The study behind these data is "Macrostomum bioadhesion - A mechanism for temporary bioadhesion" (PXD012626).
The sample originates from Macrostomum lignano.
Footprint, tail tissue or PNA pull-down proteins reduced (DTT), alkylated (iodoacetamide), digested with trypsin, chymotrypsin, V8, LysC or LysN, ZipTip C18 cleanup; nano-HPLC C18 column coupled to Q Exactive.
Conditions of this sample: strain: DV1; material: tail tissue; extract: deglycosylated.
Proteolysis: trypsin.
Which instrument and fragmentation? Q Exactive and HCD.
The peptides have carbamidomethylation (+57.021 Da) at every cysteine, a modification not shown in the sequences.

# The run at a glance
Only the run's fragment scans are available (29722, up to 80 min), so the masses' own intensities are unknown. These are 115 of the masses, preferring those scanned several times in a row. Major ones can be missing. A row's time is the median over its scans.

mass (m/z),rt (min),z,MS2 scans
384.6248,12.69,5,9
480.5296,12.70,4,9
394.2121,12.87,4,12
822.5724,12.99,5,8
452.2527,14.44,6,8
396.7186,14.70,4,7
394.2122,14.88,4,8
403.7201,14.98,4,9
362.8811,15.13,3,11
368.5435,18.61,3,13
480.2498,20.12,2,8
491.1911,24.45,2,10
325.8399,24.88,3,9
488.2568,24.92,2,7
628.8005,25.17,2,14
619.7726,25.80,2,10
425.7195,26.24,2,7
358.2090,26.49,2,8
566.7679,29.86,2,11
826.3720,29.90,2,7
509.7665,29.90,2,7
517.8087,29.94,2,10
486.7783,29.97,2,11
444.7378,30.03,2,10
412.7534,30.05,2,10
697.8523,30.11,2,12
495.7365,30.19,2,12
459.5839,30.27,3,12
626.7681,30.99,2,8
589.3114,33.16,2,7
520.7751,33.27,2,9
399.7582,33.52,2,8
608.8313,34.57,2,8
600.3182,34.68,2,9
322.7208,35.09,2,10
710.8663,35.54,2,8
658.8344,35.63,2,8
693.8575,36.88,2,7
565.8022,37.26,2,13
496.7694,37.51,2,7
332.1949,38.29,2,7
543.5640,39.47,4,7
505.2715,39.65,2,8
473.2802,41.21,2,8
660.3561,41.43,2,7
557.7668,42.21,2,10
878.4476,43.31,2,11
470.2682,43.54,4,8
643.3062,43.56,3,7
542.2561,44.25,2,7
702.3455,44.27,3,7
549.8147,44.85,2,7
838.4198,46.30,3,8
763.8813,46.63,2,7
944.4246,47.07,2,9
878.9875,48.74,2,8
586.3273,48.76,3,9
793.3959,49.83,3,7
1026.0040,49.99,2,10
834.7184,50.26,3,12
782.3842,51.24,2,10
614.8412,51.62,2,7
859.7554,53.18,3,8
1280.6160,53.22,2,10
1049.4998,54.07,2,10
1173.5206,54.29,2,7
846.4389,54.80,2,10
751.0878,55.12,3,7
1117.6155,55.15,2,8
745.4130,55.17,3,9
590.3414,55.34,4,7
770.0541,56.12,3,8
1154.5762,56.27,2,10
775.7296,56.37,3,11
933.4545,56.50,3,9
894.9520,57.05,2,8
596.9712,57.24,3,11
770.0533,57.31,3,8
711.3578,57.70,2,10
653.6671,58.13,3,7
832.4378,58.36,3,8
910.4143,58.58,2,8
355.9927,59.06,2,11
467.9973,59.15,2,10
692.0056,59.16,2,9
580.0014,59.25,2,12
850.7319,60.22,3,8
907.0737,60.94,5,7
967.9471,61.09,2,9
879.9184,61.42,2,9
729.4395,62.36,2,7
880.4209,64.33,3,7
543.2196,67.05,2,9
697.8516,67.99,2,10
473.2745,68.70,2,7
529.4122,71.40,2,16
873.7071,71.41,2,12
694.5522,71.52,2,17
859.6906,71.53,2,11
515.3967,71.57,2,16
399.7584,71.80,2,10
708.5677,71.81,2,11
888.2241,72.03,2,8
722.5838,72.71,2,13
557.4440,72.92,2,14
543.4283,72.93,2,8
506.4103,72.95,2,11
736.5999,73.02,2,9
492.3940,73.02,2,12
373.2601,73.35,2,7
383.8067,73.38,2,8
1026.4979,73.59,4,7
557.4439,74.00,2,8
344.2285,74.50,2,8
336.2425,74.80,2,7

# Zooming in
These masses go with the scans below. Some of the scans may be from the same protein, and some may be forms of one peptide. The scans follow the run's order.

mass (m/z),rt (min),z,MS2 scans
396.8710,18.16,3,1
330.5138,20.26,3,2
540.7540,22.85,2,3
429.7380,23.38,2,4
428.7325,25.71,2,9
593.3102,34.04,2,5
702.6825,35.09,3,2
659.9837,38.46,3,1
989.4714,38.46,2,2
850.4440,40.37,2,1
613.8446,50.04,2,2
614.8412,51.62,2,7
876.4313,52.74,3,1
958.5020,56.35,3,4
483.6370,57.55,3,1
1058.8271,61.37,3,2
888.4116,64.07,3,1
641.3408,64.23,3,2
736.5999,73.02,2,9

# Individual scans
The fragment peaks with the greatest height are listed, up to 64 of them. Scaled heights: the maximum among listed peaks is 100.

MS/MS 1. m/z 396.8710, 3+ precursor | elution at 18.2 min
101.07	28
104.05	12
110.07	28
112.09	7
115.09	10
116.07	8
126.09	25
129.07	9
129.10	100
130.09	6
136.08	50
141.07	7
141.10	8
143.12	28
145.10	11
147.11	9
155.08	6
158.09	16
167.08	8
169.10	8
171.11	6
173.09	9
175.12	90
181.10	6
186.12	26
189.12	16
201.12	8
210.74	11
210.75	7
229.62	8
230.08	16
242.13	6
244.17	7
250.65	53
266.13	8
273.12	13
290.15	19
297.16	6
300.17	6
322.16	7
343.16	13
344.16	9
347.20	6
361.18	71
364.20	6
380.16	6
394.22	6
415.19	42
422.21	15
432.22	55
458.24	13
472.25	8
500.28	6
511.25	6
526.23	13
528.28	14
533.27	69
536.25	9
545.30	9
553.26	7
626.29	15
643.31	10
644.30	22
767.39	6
Peaks accounted for: 101.07: Q immonium | 112.09: R-NH3 immonium | 145.10: internal-TA-CO | 155.08: internal-TA-H2O | 158.09: y1-NH3 | 169.10: b2-NH3 | 173.09: internal-TA | 175.12: y1 | 181.10: y3++ | 186.12: b2 | 230.08: internal-ND | 273.12: y2-NH3 | 290.15: y2 | 300.17: b3 | 322.16: y6-H2O++ | 343.16: internal-NDL | 344.16: y3-NH3 | 361.18: y3 | 415.19: b4 | 432.22: y4 | 500.28: a5 | 511.25: b5-NH3 | 528.28: b5 | 533.27: y5 | 643.31: y6-H2O | 644.30: y6-NH3
Shortlist:
1) GKNDLQTAADR 99%

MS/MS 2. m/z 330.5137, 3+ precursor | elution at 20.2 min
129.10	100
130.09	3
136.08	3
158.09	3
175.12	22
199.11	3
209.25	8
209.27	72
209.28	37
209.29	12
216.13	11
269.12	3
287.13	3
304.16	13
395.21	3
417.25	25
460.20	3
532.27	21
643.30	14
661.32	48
Peaks accounted for: no ion series assigned
Shortlist: none found

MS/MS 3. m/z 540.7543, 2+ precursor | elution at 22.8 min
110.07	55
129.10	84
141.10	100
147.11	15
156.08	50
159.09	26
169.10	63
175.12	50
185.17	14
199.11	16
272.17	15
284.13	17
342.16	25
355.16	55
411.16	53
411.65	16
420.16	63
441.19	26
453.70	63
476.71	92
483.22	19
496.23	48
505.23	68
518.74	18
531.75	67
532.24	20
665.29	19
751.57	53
Peaks accounted for: no ion series assigned
Shortlist: no peptide assigned

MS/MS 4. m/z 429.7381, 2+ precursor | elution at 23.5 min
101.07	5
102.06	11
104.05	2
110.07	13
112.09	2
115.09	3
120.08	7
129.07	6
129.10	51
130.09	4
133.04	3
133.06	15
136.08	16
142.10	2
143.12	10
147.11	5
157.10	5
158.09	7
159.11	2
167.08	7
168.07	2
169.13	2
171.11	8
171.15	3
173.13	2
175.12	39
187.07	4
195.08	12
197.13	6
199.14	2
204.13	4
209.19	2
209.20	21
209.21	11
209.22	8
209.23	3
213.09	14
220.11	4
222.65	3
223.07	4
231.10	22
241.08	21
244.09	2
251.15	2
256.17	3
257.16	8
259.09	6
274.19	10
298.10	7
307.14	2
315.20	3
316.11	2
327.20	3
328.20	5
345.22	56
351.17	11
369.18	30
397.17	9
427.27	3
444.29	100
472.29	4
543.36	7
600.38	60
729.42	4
Peaks accounted for: 102.06: a1 | 112.09: R-NH3 immonium | 129.10: internal-GV-CO | 143.12: internal-VA-CO | 157.10: internal-GV | 158.09: y1-NH3 | 171.11: internal-VA | 171.15: internal-VV-CO | 175.12: y1 | 187.07: internal-EG | 199.14: internal-VV | 222.65: y4++ | 231.10: a2 | 241.08: b2-H2O | 256.17: internal-GVV | 257.16: y2-NH3 | 259.09: b2 | 274.19: y2 | 298.10: b3-H2O | 316.11: b3 | 327.20: internal-GVVA | 328.20: y3-NH3 | 345.22: y3 | 397.17: b4-H2O | 427.27: y4-NH3 | 444.29: y4 | 543.36: y5 | 600.38: y6 | 729.42: y7
Shortlist:
1) EEGVVAVR 99%

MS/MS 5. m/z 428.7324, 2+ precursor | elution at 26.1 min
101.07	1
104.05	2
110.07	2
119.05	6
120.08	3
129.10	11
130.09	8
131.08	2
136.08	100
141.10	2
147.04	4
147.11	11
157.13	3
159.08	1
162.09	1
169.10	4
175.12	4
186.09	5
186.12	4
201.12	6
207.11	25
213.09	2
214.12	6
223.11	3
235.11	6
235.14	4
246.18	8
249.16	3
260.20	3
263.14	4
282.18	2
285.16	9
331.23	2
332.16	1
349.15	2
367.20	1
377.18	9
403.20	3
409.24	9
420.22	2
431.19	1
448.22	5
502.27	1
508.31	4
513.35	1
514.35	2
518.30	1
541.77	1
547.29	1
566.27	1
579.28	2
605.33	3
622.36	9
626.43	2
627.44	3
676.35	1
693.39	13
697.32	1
Peaks accounted for: 110.07: H immonium | 136.08: Y immonium | 141.10: internal-AP-CO | 169.10: internal-AP | 175.12: y1 | 207.11: a2 | 235.11: b2 | 332.16: b3 | 605.33: y5-NH3 | 622.36: y5 | 693.39: y6
Shortlist:
1) YAPGHRR 35%

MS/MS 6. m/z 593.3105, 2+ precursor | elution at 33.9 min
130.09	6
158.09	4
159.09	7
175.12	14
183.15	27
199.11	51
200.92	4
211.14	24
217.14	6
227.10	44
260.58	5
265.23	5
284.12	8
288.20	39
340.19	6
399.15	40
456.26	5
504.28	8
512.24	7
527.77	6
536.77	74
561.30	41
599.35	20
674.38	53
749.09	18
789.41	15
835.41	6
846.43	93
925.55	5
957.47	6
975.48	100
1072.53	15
Peaks accounted for: 158.09: y1-NH3 | 175.12: y1 | 183.15: a2 | 199.11: internal-PE-CO | 211.14: b2 | 227.10: internal-PE | 284.12: internal-PEG | 288.20: y2 | 340.19: b3 | 399.15: internal-PEGD | 504.28: y4 | 512.24: b5 | 527.77: y10-H2O++ | 536.77: y10++ | 561.30: y5 | 674.38: y6 | 789.41: y7 | 846.43: y8 | 957.47: y9-H2O | 975.48: y9 | 1072.53: y10
Shortlist:
1) LPEGDIGSEIR 99%

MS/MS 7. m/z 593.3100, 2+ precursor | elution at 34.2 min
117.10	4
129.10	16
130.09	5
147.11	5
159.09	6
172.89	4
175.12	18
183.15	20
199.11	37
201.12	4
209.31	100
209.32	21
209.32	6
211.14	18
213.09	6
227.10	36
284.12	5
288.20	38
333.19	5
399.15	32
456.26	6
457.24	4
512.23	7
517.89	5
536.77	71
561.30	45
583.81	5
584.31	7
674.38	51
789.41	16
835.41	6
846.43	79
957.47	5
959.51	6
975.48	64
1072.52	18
Same precursor as scan 6 and at about the same time. The peaks in common include that scan's y2, y5, y6, y7, y8, y9, y10 and y10++.
Peaks accounted for: 175.12: y1 | 183.15: a2 | 199.11: internal-PE-CO | 211.14: b2 | 227.10: internal-PE | 284.12: internal-PEG | 288.20: y2 | 399.15: internal-PEGD | 512.23: b5 | 536.77: y10++ | 561.30: y5 | 584.31: precursor-H2O++ | 674.38: y6 | 789.41: y7 | 846.43: y8 | 957.47: y9-H2O | 975.48: y9 | 1072.52: y10
Shortlist:
1) LPEGDIGSEIR 99%

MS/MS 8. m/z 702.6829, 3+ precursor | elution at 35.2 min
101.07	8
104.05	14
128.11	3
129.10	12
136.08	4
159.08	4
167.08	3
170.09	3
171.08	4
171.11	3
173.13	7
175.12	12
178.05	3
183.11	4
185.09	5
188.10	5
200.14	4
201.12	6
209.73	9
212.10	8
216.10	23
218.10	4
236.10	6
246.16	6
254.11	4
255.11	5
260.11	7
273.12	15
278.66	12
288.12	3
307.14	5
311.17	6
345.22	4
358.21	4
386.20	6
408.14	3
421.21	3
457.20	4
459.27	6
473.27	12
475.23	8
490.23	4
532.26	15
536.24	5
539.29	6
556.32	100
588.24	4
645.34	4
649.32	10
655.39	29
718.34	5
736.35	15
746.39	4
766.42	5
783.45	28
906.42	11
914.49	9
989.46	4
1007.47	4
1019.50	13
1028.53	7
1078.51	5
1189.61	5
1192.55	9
Peaks accounted for: 101.07: Q immonium | 104.05: M immonium | 136.08: Y immonium | 159.08: internal-SA | 167.08: internal-SP-H2O | 171.11: internal-VA | 173.13: internal-IS-CO | 175.12: y1 | 183.11: internal-IS-H2O | 185.09: internal-SP | 201.12: internal-IS | 212.10: internal-PN | 246.16: y2 | 255.11: internal-SAN-H2O | 260.11: b4-NH3++ | 273.12: internal-SAN | 278.66: y5++ | 311.17: internal-VPN | 345.22: y3 | 408.14: internal-YED | 421.21: b3 | 457.20: internal-PSSAN | 459.27: y4 | 536.24: b4 | 539.29: y5-NH3 | 556.32: y5 | 588.24: internal-PSSANM | 649.32: b5 | 655.39: y6 | 718.34: b6-H2O | 736.35: b6 | 766.42: y7-NH3 | 783.45: y7 | 914.49: y8 | 1007.47: b9 | 1028.53: y9 | 1078.51: b10 | 1192.55: b11
Shortlist:
1) KYEDISPSSANMQVPNVAR 99%

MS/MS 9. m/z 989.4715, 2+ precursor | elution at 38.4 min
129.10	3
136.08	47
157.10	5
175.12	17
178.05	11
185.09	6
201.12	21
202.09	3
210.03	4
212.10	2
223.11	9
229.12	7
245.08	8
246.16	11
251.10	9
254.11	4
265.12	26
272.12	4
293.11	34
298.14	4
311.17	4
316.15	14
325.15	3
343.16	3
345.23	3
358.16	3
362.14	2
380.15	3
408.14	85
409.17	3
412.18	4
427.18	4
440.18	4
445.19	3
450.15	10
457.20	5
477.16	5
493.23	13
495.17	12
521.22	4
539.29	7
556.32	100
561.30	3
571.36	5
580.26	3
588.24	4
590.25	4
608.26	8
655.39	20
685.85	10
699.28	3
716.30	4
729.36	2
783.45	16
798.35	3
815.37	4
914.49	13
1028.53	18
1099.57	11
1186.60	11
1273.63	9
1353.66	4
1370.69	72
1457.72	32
Relative to scan 8, the neutral mass is about 128.10 Da lighter. Recurring here: that scan's y1, y2, y3, y5, y6, y7, y8 and y9. Moved by the same mass: that scan's b3 to 293.11 (b2 here), b4 to 408.14 (b3 here), b5 to 521.22 (b4 here), b6 to 608.26 (b5 here).
Peaks accounted for: 136.08: Y immonium | 157.10: internal-SP-CO | 175.12: y1 | 185.09: internal-SP | 201.12: internal-IS | 212.10: internal-PN | 229.12: internal-DI | 245.08: internal-ED | 246.16: y2 | 254.11: internal-SPS-H2O | 265.12: a2 | 272.12: internal-SPS | 293.11: b2 | 298.14: internal-DIS-H2O | 311.17: internal-VPN | 316.15: internal-DIS | 343.16: internal-PSSA | 345.23: y3 | 358.16: internal-EDI | 380.15: a3 | 408.14: b3 | 445.19: internal-EDIS | 457.20: internal-PSSAN | 493.23: a4 | 521.22: b4 | 539.29: y5-NH3 | 556.32: y5 | 580.26: a5 | 588.24: internal-PSSANM | 590.25: b5-H2O | 608.26: b5 | 655.39: y6 | 685.85: y13++ | 729.36: y14++ | 783.45: y7 | 914.49: y8 | 1028.53: y9 | 1099.57: y10 | 1186.60: y11 | 1273.63: y12 | 1353.66: y13-NH3 | 1370.69: y13 | 1457.72: y14
Shortlist:
1) YEDISPSSANMQVPNVAR 99%

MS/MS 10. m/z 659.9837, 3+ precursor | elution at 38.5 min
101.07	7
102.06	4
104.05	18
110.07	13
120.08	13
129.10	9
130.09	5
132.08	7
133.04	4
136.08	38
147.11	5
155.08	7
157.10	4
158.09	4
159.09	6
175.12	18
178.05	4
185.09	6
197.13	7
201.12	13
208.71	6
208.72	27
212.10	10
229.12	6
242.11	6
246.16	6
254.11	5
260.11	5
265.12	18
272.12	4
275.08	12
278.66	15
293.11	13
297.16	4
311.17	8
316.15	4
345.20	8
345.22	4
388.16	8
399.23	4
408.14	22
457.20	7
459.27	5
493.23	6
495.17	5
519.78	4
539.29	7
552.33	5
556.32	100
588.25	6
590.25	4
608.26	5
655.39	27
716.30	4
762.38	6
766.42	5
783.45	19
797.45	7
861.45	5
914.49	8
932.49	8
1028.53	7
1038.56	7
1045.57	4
The same neutral mass as scan 9, in a different charge state and at about the same time. Shared peaks include scan 9's y1, y2, y3, y5, y6, y7, y8 and y9.
Peaks accounted for: 101.07: Q immonium | 102.06: E immonium | 104.05: M immonium | 136.08: Y immonium | 157.10: internal-SP-CO | 158.09: y1-NH3 | 175.12: y1 | 185.09: internal-SP | 197.13: internal-VP | 201.12: internal-IS | 212.10: internal-PN | 229.12: internal-DI | 246.16: y2 | 254.11: internal-SPS-H2O | 260.11: internal-MQ | 265.12: a2 | 272.12: internal-SPS | 278.66: y5++ | 293.11: b2 | 311.17: internal-VPN | 316.15: internal-DIS | 345.22: y3 | 408.14: b3 | 457.20: internal-PSSAN | 459.27: y4 | 539.29: y5-NH3 | 556.32: y5 | 588.25: internal-PSSANM | 590.25: b5-H2O | 608.26: b5 | 655.39: y6 | 766.42: y7-NH3 | 783.45: y7 | 914.49: y8 | 1028.53: y9
Shortlist:
1) YEDISPSSANMQVPNVAR 99%

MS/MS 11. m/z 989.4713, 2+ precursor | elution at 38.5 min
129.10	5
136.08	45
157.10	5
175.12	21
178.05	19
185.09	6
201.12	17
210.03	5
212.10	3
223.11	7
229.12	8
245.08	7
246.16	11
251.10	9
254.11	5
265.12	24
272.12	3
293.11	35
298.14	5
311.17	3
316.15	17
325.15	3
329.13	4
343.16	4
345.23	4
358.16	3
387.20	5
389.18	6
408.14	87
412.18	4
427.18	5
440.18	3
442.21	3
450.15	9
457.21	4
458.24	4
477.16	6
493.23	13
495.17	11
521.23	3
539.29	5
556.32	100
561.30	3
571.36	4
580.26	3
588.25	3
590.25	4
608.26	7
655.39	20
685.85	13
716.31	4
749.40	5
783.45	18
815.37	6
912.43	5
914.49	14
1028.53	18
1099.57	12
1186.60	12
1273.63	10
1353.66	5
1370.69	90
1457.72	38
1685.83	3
Same precursor as scan 9 and at about the same time. Recurring here: that scan's y8, y9, y10, y11, y12, y13, y13++ and y14.
Peaks accounted for: 136.08: Y immonium | 157.10: internal-SP-CO | 175.12: y1 | 185.09: internal-SP | 201.12: internal-IS | 212.10: internal-PN | 229.12: internal-DI | 245.08: internal-ED | 246.16: y2 | 254.11: internal-SPS-H2O | 265.12: a2 | 272.12: internal-SPS | 293.11: b2 | 298.14: internal-DIS-H2O | 311.17: internal-VPN | 316.15: internal-DIS | 343.16: internal-PSSA | 345.23: y3 | 358.16: internal-EDI | 408.14: b3 | 457.21: internal-PSSAN | 493.23: a4 | 521.23: b4 | 539.29: y5-NH3 | 556.32: y5 | 580.26: a5 | 588.25: internal-PSSANM | 590.25: b5-H2O | 608.26: b5 | 655.39: y6 | 685.85: y13++ | 783.45: y7 | 914.49: y8 | 1028.53: y9 | 1099.57: y10 | 1186.60: y11 | 1273.63: y12 | 1353.66: y13-NH3 | 1370.69: y13 | 1457.72: y14 | 1685.83: y16
Shortlist:
1) YEDISPSSANMQVPNVAR 99%

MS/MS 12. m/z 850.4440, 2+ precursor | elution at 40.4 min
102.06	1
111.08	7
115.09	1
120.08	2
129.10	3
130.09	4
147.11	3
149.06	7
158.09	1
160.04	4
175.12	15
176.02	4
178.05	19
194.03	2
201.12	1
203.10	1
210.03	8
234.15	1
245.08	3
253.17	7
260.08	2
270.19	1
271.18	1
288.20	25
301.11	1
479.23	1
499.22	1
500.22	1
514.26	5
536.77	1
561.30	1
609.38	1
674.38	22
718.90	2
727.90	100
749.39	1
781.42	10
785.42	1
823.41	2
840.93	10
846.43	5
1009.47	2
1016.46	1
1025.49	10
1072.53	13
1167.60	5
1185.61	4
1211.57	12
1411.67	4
Peaks accounted for: 102.06: a1 | 158.09: y1-NH3 | 175.12: y1 | 245.08: b2 | 270.19: y2-H2O | 271.18: y2-NH3 | 288.20: y2 | 514.26: b4 | 536.77: y10++ | 561.30: y5 | 674.38: y6 | 718.90: y13-H2O++ | 727.90: y13++ | 785.42: y14++ | 840.93: precursor-H2O++ | 846.43: y8 | 1025.49: b9 | 1072.53: y10 | 1167.60: y11-H2O | 1185.61: y11 | 1411.67: b13
Shortlist:
1) EDIRLPEGDIGSEIR isolated at M+1 99%

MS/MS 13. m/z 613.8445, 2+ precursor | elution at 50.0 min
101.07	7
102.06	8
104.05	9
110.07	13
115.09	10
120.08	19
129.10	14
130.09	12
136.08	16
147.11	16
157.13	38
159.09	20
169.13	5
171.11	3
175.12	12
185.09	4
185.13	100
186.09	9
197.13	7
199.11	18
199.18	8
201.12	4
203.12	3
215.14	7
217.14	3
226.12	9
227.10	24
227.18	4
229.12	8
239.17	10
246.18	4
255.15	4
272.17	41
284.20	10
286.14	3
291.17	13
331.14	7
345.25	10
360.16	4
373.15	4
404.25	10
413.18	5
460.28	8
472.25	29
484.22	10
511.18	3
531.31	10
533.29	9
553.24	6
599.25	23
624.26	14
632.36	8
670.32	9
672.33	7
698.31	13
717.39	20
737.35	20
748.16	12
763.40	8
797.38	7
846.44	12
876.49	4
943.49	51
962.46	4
Peaks accounted for: 102.06: E immonium | 129.10: y1-H2O | 130.09: y1-NH3 | 147.11: y1 | 157.13: a2 | 159.09: W immonium | 169.13: internal-VP-CO | 171.11: internal-AV | 185.13: b2 | 197.13: internal-VP | 199.11: internal-PE-CO | 227.10: internal-PE | 246.18: y2 | 284.20: b3 | 286.14: internal-ADV | 345.25: y3 | 373.15: internal-WAD | 413.18: internal-PEW | 460.28: y4 | 472.25: y8++ | 484.22: internal-PEWA | 531.31: y5 | 599.25: internal-PEWAD | 698.31: internal-PEWADV | 717.39: y6 | 846.44: y7 | 943.49: y8
Shortlist:
1) LAVPEWADVVK 99%

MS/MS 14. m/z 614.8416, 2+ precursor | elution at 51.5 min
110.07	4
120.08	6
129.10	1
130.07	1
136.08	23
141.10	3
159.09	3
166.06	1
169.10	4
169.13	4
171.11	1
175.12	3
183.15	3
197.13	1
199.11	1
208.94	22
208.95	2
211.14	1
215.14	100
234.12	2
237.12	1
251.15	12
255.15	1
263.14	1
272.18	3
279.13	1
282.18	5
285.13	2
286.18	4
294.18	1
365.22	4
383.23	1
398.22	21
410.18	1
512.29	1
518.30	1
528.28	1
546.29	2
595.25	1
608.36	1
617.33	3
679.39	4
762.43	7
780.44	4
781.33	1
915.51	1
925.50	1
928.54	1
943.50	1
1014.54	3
Peaks accounted for: no ion series assigned
Shortlist: not identified

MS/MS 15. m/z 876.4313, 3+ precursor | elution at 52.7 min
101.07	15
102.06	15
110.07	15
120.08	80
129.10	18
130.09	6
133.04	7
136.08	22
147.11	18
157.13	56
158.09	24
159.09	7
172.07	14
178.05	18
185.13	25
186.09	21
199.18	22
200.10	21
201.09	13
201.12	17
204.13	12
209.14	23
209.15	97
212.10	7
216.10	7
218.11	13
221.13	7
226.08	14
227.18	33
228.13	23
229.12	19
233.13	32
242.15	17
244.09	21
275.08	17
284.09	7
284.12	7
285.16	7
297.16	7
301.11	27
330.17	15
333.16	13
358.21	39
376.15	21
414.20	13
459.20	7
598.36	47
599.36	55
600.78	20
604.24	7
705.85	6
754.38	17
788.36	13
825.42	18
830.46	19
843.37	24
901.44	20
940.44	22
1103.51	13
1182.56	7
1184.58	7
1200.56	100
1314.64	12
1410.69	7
Peaks accounted for: 102.06: E immonium | 110.07: H immonium | 129.10: y1-H2O | 130.09: y1-NH3 | 133.04: C(cam) immonium | 136.08: Y immonium | 147.11: y1 | 157.13: a2 | 185.13: b2 | 228.13: internal-LGG | 242.15: b3 | 275.08: internal-GGC | 285.16: internal-LGN | 301.11: internal-GNE | 330.17: internal-LTD | 358.21: y3 | 376.15: internal-PYD | 414.20: internal-LGNE | 459.20: b5 | 600.78: y11++ | 754.38: y7 | 788.36: b8 | 825.42: y8 | 901.44: b9 | 940.44: y9 | 1103.51: y10 | 1182.56: y11-H2O | 1184.58: y22-H2O++ | 1200.56: y11 | 1314.64: b13 | 1410.69: b14-NH3
Shortlist:
1) ALGGCLTDILGNELPYDASATHPNK 99%

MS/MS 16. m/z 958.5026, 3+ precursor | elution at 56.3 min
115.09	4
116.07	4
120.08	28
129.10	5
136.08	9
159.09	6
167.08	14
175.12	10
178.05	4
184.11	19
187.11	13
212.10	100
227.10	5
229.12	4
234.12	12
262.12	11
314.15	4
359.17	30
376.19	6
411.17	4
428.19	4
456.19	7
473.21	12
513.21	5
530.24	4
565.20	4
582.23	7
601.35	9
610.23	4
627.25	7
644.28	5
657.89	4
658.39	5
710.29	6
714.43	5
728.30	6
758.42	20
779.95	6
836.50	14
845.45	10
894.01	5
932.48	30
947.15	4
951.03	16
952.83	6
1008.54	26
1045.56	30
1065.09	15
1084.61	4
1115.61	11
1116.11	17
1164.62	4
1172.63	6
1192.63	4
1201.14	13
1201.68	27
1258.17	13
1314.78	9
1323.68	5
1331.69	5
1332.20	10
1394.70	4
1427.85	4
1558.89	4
Peaks accounted for: no ion series assigned
Shortlist: none found

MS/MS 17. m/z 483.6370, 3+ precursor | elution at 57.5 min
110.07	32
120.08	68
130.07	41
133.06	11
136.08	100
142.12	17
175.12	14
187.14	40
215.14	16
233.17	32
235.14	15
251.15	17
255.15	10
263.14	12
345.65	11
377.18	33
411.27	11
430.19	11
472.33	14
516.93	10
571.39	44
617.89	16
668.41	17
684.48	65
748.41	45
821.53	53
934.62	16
Peaks accounted for: 110.07: H immonium | 175.12: y1 | 187.14: a2 | 215.14: b2 | 251.15: internal-LH | 411.27: y7++ | 472.33: y4 | 571.39: y5 | 617.89: y12++ | 668.41: y13++ | 684.48: y6 | 821.53: y7 | 934.62: y8
Shortlist:
1) ITGGSVLHLVLALR 99%

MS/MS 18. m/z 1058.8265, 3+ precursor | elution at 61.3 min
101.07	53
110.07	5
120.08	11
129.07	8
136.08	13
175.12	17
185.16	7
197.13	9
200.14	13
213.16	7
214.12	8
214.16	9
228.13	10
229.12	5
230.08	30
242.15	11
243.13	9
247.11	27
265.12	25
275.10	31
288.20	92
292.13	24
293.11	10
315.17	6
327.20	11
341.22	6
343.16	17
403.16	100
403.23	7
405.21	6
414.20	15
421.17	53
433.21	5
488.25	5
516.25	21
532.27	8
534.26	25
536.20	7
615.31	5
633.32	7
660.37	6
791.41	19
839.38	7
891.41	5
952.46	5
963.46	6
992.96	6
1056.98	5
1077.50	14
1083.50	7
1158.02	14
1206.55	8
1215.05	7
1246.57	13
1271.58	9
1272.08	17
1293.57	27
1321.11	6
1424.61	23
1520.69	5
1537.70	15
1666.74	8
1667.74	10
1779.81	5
Peaks accounted for: 101.07: Q immonium | 120.08: F immonium | 136.08: Y immonium | 175.12: y1 | 185.16: internal-LV-CO | 200.14: internal-NI-CO | 213.16: internal-LV | 214.12: internal-VN | 214.16: internal-QL-CO | 228.13: internal-NI | 229.12: internal-DI | 242.15: internal-QL | 243.13: internal-LE | 265.12: a2 | 275.10: b2-H2O | 288.20: y2 | 292.13: internal-YQ | 293.11: b2 | 315.17: internal-NIS | 327.20: internal-LVN | 341.22: internal-QLV | 403.16: b3-H2O | 403.23: y3 | 405.21: internal-YQL | 421.17: b3 | 516.25: b4-H2O | 532.27: y4 | 534.26: b4 | 615.31: b5-H2O | 633.32: b5 | 660.37: y5 | 791.41: y6 | 963.46: y8 | 1056.98: y18++ | 1077.50: y9 | 1158.02: y20++ | 1206.55: y10 | 1271.58: y22++ | 1272.08: y22++ M+1 | 1293.57: y11 | 1321.11: y23++ | 1424.61: y12 | 1537.70: y13 | 1666.74: y14 | 1667.74: y14 M+1 | 1779.81: y15
Shortlist:
1) EYQLVNISDEGFLELMSENGDMKEDIR 99%

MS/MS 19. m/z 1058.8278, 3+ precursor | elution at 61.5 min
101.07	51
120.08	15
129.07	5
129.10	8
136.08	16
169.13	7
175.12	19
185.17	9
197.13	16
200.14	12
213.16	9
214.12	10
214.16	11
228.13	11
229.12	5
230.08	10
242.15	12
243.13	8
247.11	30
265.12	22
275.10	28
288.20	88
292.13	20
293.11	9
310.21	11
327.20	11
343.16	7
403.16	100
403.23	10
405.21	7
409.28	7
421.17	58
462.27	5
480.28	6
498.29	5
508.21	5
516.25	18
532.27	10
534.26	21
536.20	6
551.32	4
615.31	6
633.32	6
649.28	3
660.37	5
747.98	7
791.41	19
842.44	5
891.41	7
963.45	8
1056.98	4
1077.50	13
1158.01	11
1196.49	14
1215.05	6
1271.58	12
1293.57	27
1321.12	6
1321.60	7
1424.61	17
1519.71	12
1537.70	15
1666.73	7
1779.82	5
The same precursor as scan 18 and at about the same time. The peaks in common include that scan's y12, y13, y14, y15, y18++, y20++, y22++ and y23++.
Peaks accounted for: 101.07: Q immonium | 120.08: F immonium | 136.08: Y immonium | 175.12: y1 | 185.17: internal-LV-CO | 200.14: internal-NI-CO | 213.16: internal-LV | 214.12: internal-VN | 214.16: internal-QL-CO | 228.13: internal-NI | 229.12: internal-DI | 242.15: internal-QL | 243.13: internal-LE | 265.12: a2 | 275.10: b2-H2O | 288.20: y2 | 292.13: internal-YQ | 293.11: b2 | 327.20: internal-LVN | 403.16: b3-H2O | 403.23: y3 | 405.21: internal-YQL | 421.17: b3 | 516.25: b4-H2O | 532.27: y4 | 534.26: b4 | 615.31: b5-H2O | 633.32: b5 | 660.37: y5 | 791.41: y6 | 842.44: b7-H2O | 963.45: y8 | 1056.98: y18++ | 1077.50: y9 | 1158.01: y20++ | 1271.58: y22++ | 1293.57: y11 | 1321.12: y23++ | 1424.61: y12 | 1537.70: y13 | 1666.73: y14 | 1779.82: y15
Shortlist:
1) EYQLVNISDEGFLELMSENGDMKEDIR 99%

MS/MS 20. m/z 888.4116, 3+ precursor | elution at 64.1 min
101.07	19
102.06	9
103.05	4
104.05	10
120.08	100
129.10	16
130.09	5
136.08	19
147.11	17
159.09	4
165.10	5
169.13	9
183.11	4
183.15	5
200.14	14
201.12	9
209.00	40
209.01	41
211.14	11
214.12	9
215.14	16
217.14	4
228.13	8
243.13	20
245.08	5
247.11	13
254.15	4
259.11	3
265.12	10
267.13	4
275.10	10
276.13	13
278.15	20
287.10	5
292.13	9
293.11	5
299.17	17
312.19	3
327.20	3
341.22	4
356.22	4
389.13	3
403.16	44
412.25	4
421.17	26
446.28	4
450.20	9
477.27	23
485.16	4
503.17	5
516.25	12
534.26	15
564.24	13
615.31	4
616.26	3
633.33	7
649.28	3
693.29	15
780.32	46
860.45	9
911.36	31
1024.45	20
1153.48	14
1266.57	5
Peaks accounted for: 101.07: Q immonium | 102.06: a1 | 104.05: M immonium | 120.08: F immonium | 129.10: y1-H2O | 130.09: y1-NH3 | 136.08: Y immonium | 147.11: y1 | 183.11: internal-IS-H2O | 200.14: internal-NI-CO | 201.12: internal-IS | 214.12: internal-VN | 215.14: internal-LE-CO | 228.13: internal-NI | 243.13: internal-LE | 245.08: internal-DE | 265.12: a2 | 275.10: b2-H2O | 278.15: y2 | 287.10: internal-NGD | 292.13: internal-YQ | 293.11: b2 | 327.20: internal-LVN | 341.22: internal-QLV | 356.22: internal-LEL | 389.13: internal-SDEG | 403.16: b3-H2O | 421.17: b3 | 450.20: y4 | 516.25: b4-H2O | 534.26: b4 | 564.24: y5 | 615.31: b5-H2O | 633.33: b5 | 693.29: y6 | 780.32: y7 | 860.45: b7 | 911.36: y8 | 1024.45: y9 | 1153.48: y10 | 1266.57: y11
Shortlist:
1) EYQLVNISDEGFLELMSENGDMK isolated at M+2 99%

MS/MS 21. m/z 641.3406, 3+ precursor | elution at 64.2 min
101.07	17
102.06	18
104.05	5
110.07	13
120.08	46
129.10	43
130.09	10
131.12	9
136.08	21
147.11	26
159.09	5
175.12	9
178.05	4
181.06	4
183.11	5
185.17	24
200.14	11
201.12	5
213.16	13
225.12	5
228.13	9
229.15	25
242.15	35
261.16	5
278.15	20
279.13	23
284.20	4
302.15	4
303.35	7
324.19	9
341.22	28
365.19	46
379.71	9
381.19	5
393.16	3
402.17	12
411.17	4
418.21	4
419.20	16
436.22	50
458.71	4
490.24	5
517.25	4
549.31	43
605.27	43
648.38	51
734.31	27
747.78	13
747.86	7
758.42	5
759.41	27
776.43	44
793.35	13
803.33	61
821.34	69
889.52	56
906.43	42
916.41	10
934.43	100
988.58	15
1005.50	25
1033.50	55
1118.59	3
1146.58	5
Peaks accounted for: 101.07: Q immonium | 102.06: E immonium | 104.05: M immonium | 120.08: F immonium | 129.10: y1-H2O | 130.09: y1-NH3 | 147.11: y1 | 183.11: internal-SL-H2O | 185.17: internal-LV-CO | 200.14: internal-QV-CO | 201.12: internal-SL | 213.16: internal-LV | 228.13: internal-QV | 242.15: internal-IQ | 278.15: y2 | 284.20: internal-VLA | 341.22: internal-VIQ | 365.19: y3 | 379.71: y7-H2O++ | 402.17: b7-H2O++ | 411.17: b7++ | 418.21: y4-H2O | 419.20: b3 | 436.22: y4 | 458.71: b8-H2O++ | 490.24: b4 | 517.25: b9++ | 549.31: y5 | 605.27: b5 | 648.38: y6 | 734.31: b6 | 758.42: y7-H2O | 759.41: y7-NH3 | 776.43: y7 | 793.35: a7 | 803.33: b7-H2O | 821.34: b7 | 889.52: y8 | 906.43: a8 | 916.41: b8-H2O | 934.43: b8 | 988.58: y9 | 1005.50: a9 | 1033.50: b9 | 1118.59: a10 | 1146.58: b10
Shortlist:
1) RFDADESLVIQVLASMK 99%

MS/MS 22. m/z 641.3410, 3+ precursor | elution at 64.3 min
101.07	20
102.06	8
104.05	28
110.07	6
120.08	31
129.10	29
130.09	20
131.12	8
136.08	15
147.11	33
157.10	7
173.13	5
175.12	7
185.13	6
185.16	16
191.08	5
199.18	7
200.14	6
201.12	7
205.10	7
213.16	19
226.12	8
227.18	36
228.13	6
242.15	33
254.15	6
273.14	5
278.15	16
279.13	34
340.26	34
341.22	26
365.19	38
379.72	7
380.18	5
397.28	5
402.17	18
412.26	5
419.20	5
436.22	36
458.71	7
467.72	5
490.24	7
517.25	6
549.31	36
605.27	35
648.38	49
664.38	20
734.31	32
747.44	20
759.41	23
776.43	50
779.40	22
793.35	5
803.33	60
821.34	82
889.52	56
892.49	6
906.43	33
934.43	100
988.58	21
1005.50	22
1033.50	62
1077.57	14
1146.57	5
Same precursor as scan 21 and at about the same time. The peaks in common include that scan's y2, y3, y4, y5, y6, y7, y8 and y9.
Peaks accounted for: 101.07: Q immonium | 102.06: E immonium | 104.05: M immonium | 120.08: F immonium | 129.10: y1-H2O | 130.09: y1-NH3 | 147.11: y1 | 173.13: internal-SL-CO | 185.13: internal-LA | 185.16: internal-LV-CO | 200.14: internal-QV-CO | 201.12: internal-SL | 213.16: internal-LV | 228.13: internal-QV | 242.15: internal-IQ | 278.15: y2 | 341.22: internal-VIQ | 365.19: y3 | 379.72: y7-H2O++ | 412.26: internal-QVLA | 419.20: b3 | 436.22: y4 | 458.71: b8-H2O++ | 467.72: b8++ | 490.24: b4 | 517.25: b9++ | 549.31: y5 | 605.27: b5 | 648.38: y6 | 734.31: b6 | 759.41: y7-NH3 | 776.43: y7 | 793.35: a7 | 803.33: b7-H2O | 821.34: b7 | 889.52: y8 | 906.43: a8 | 934.43: b8 | 988.58: y9 | 1005.50: a9 | 1033.50: b9 | 1146.57: b10
Shortlist:
1) RFDADESLVIQVLASMK 99%
Probably co-isolated: QSALNTMVNALDNYVIR (3+, m/z 641.33): 175.12: y1 | 664.38: y5 | 779.40: y6 | 892.49: y7 | 1077.57: y9

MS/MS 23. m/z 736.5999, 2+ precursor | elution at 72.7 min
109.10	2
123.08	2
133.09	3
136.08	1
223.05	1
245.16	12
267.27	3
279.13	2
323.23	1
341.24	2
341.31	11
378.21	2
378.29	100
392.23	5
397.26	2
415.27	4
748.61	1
Peaks accounted for: no ion series assigned
Shortlist: none found

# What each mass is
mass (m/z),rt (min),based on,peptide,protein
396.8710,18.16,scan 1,GKNDLQTAADR,"3'(2'),5'-bisphosphate nucleotidase 1 (A0A267GNL6)"
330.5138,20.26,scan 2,not assigned,-
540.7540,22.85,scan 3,not assigned,-
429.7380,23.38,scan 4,EEGVVAVR,Eukaryotic translation initiation factor 5A (A0A1I8HX51)
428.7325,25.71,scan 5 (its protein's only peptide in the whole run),YAPGHRR (only a guess),"EF-hand domain-containing protein (A0A1I8FA90), if the peptide is right (rests on one peptide)"
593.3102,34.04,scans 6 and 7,LPEGDIGSEIR,Eukaryotic translation initiation factor 5A (A0A1I8HX51)
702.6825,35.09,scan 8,KYEDISPSSANMQVPNVAR,Eukaryotic translation initiation factor 5A (A0A1I8HX51)
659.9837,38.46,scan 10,YEDISPSSANMQVPNVAR,Eukaryotic translation initiation factor 5A (A0A1I8HX51)
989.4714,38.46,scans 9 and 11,YEDISPSSANMQVPNVAR,Eukaryotic translation initiation factor 5A (A0A1I8HX51)
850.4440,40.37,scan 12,EDIRLPEGDIGSEIR isolated at M+1,Eukaryotic translation initiation factor 5A (A0A1I8HX51)
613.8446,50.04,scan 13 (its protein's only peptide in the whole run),LAVPEWADVVK,Small ribosomal subunit protein eS19 (A0A1I8GDP5) (rests on one peptide)
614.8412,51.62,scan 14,not assigned,-
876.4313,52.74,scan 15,ALGGCLTDILGNELPYDASATHPNK,"3'(2'),5'-bisphosphate nucleotidase 1 (A0A267GNL6)"
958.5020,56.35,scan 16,not assigned,-
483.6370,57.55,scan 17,ITGGSVLHLVLALR,Ubiquitin-like protein NEDD8 (A0A267FIT7)
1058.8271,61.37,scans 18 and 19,EYQLVNISDEGFLELMSENGDMKEDIR,Eukaryotic translation initiation factor 5A (A0A1I8HX51)
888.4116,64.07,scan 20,EYQLVNISDEGFLELMSENGDMK isolated at M+2,Eukaryotic translation initiation factor 5A (A0A1I8HX51)
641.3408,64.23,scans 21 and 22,RFDADESLVIQVLASMK,Eukaryotic translation initiation factor 5A (A0A1I8HX51)
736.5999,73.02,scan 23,not assigned,-

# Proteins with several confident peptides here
- Scans 1 and 15: 2 peptides of 3'(2'),5'-bisphosphate nucleotidase 1 (BOX15_Mlig003614g1, A0A267GNL6). These scans cover residues 54-64 and 272-296 of its 324 residues.
- Scans 4, 6, 7, 8, 9, 10, 11, 12, 18, 19, 20, 21 and 22: 8 peptides of Eukaryotic translation initiation factor 5A (A0A1I8HX51). These scans cover residues 72-90, 92-129 and 131-155 of its 163 residues.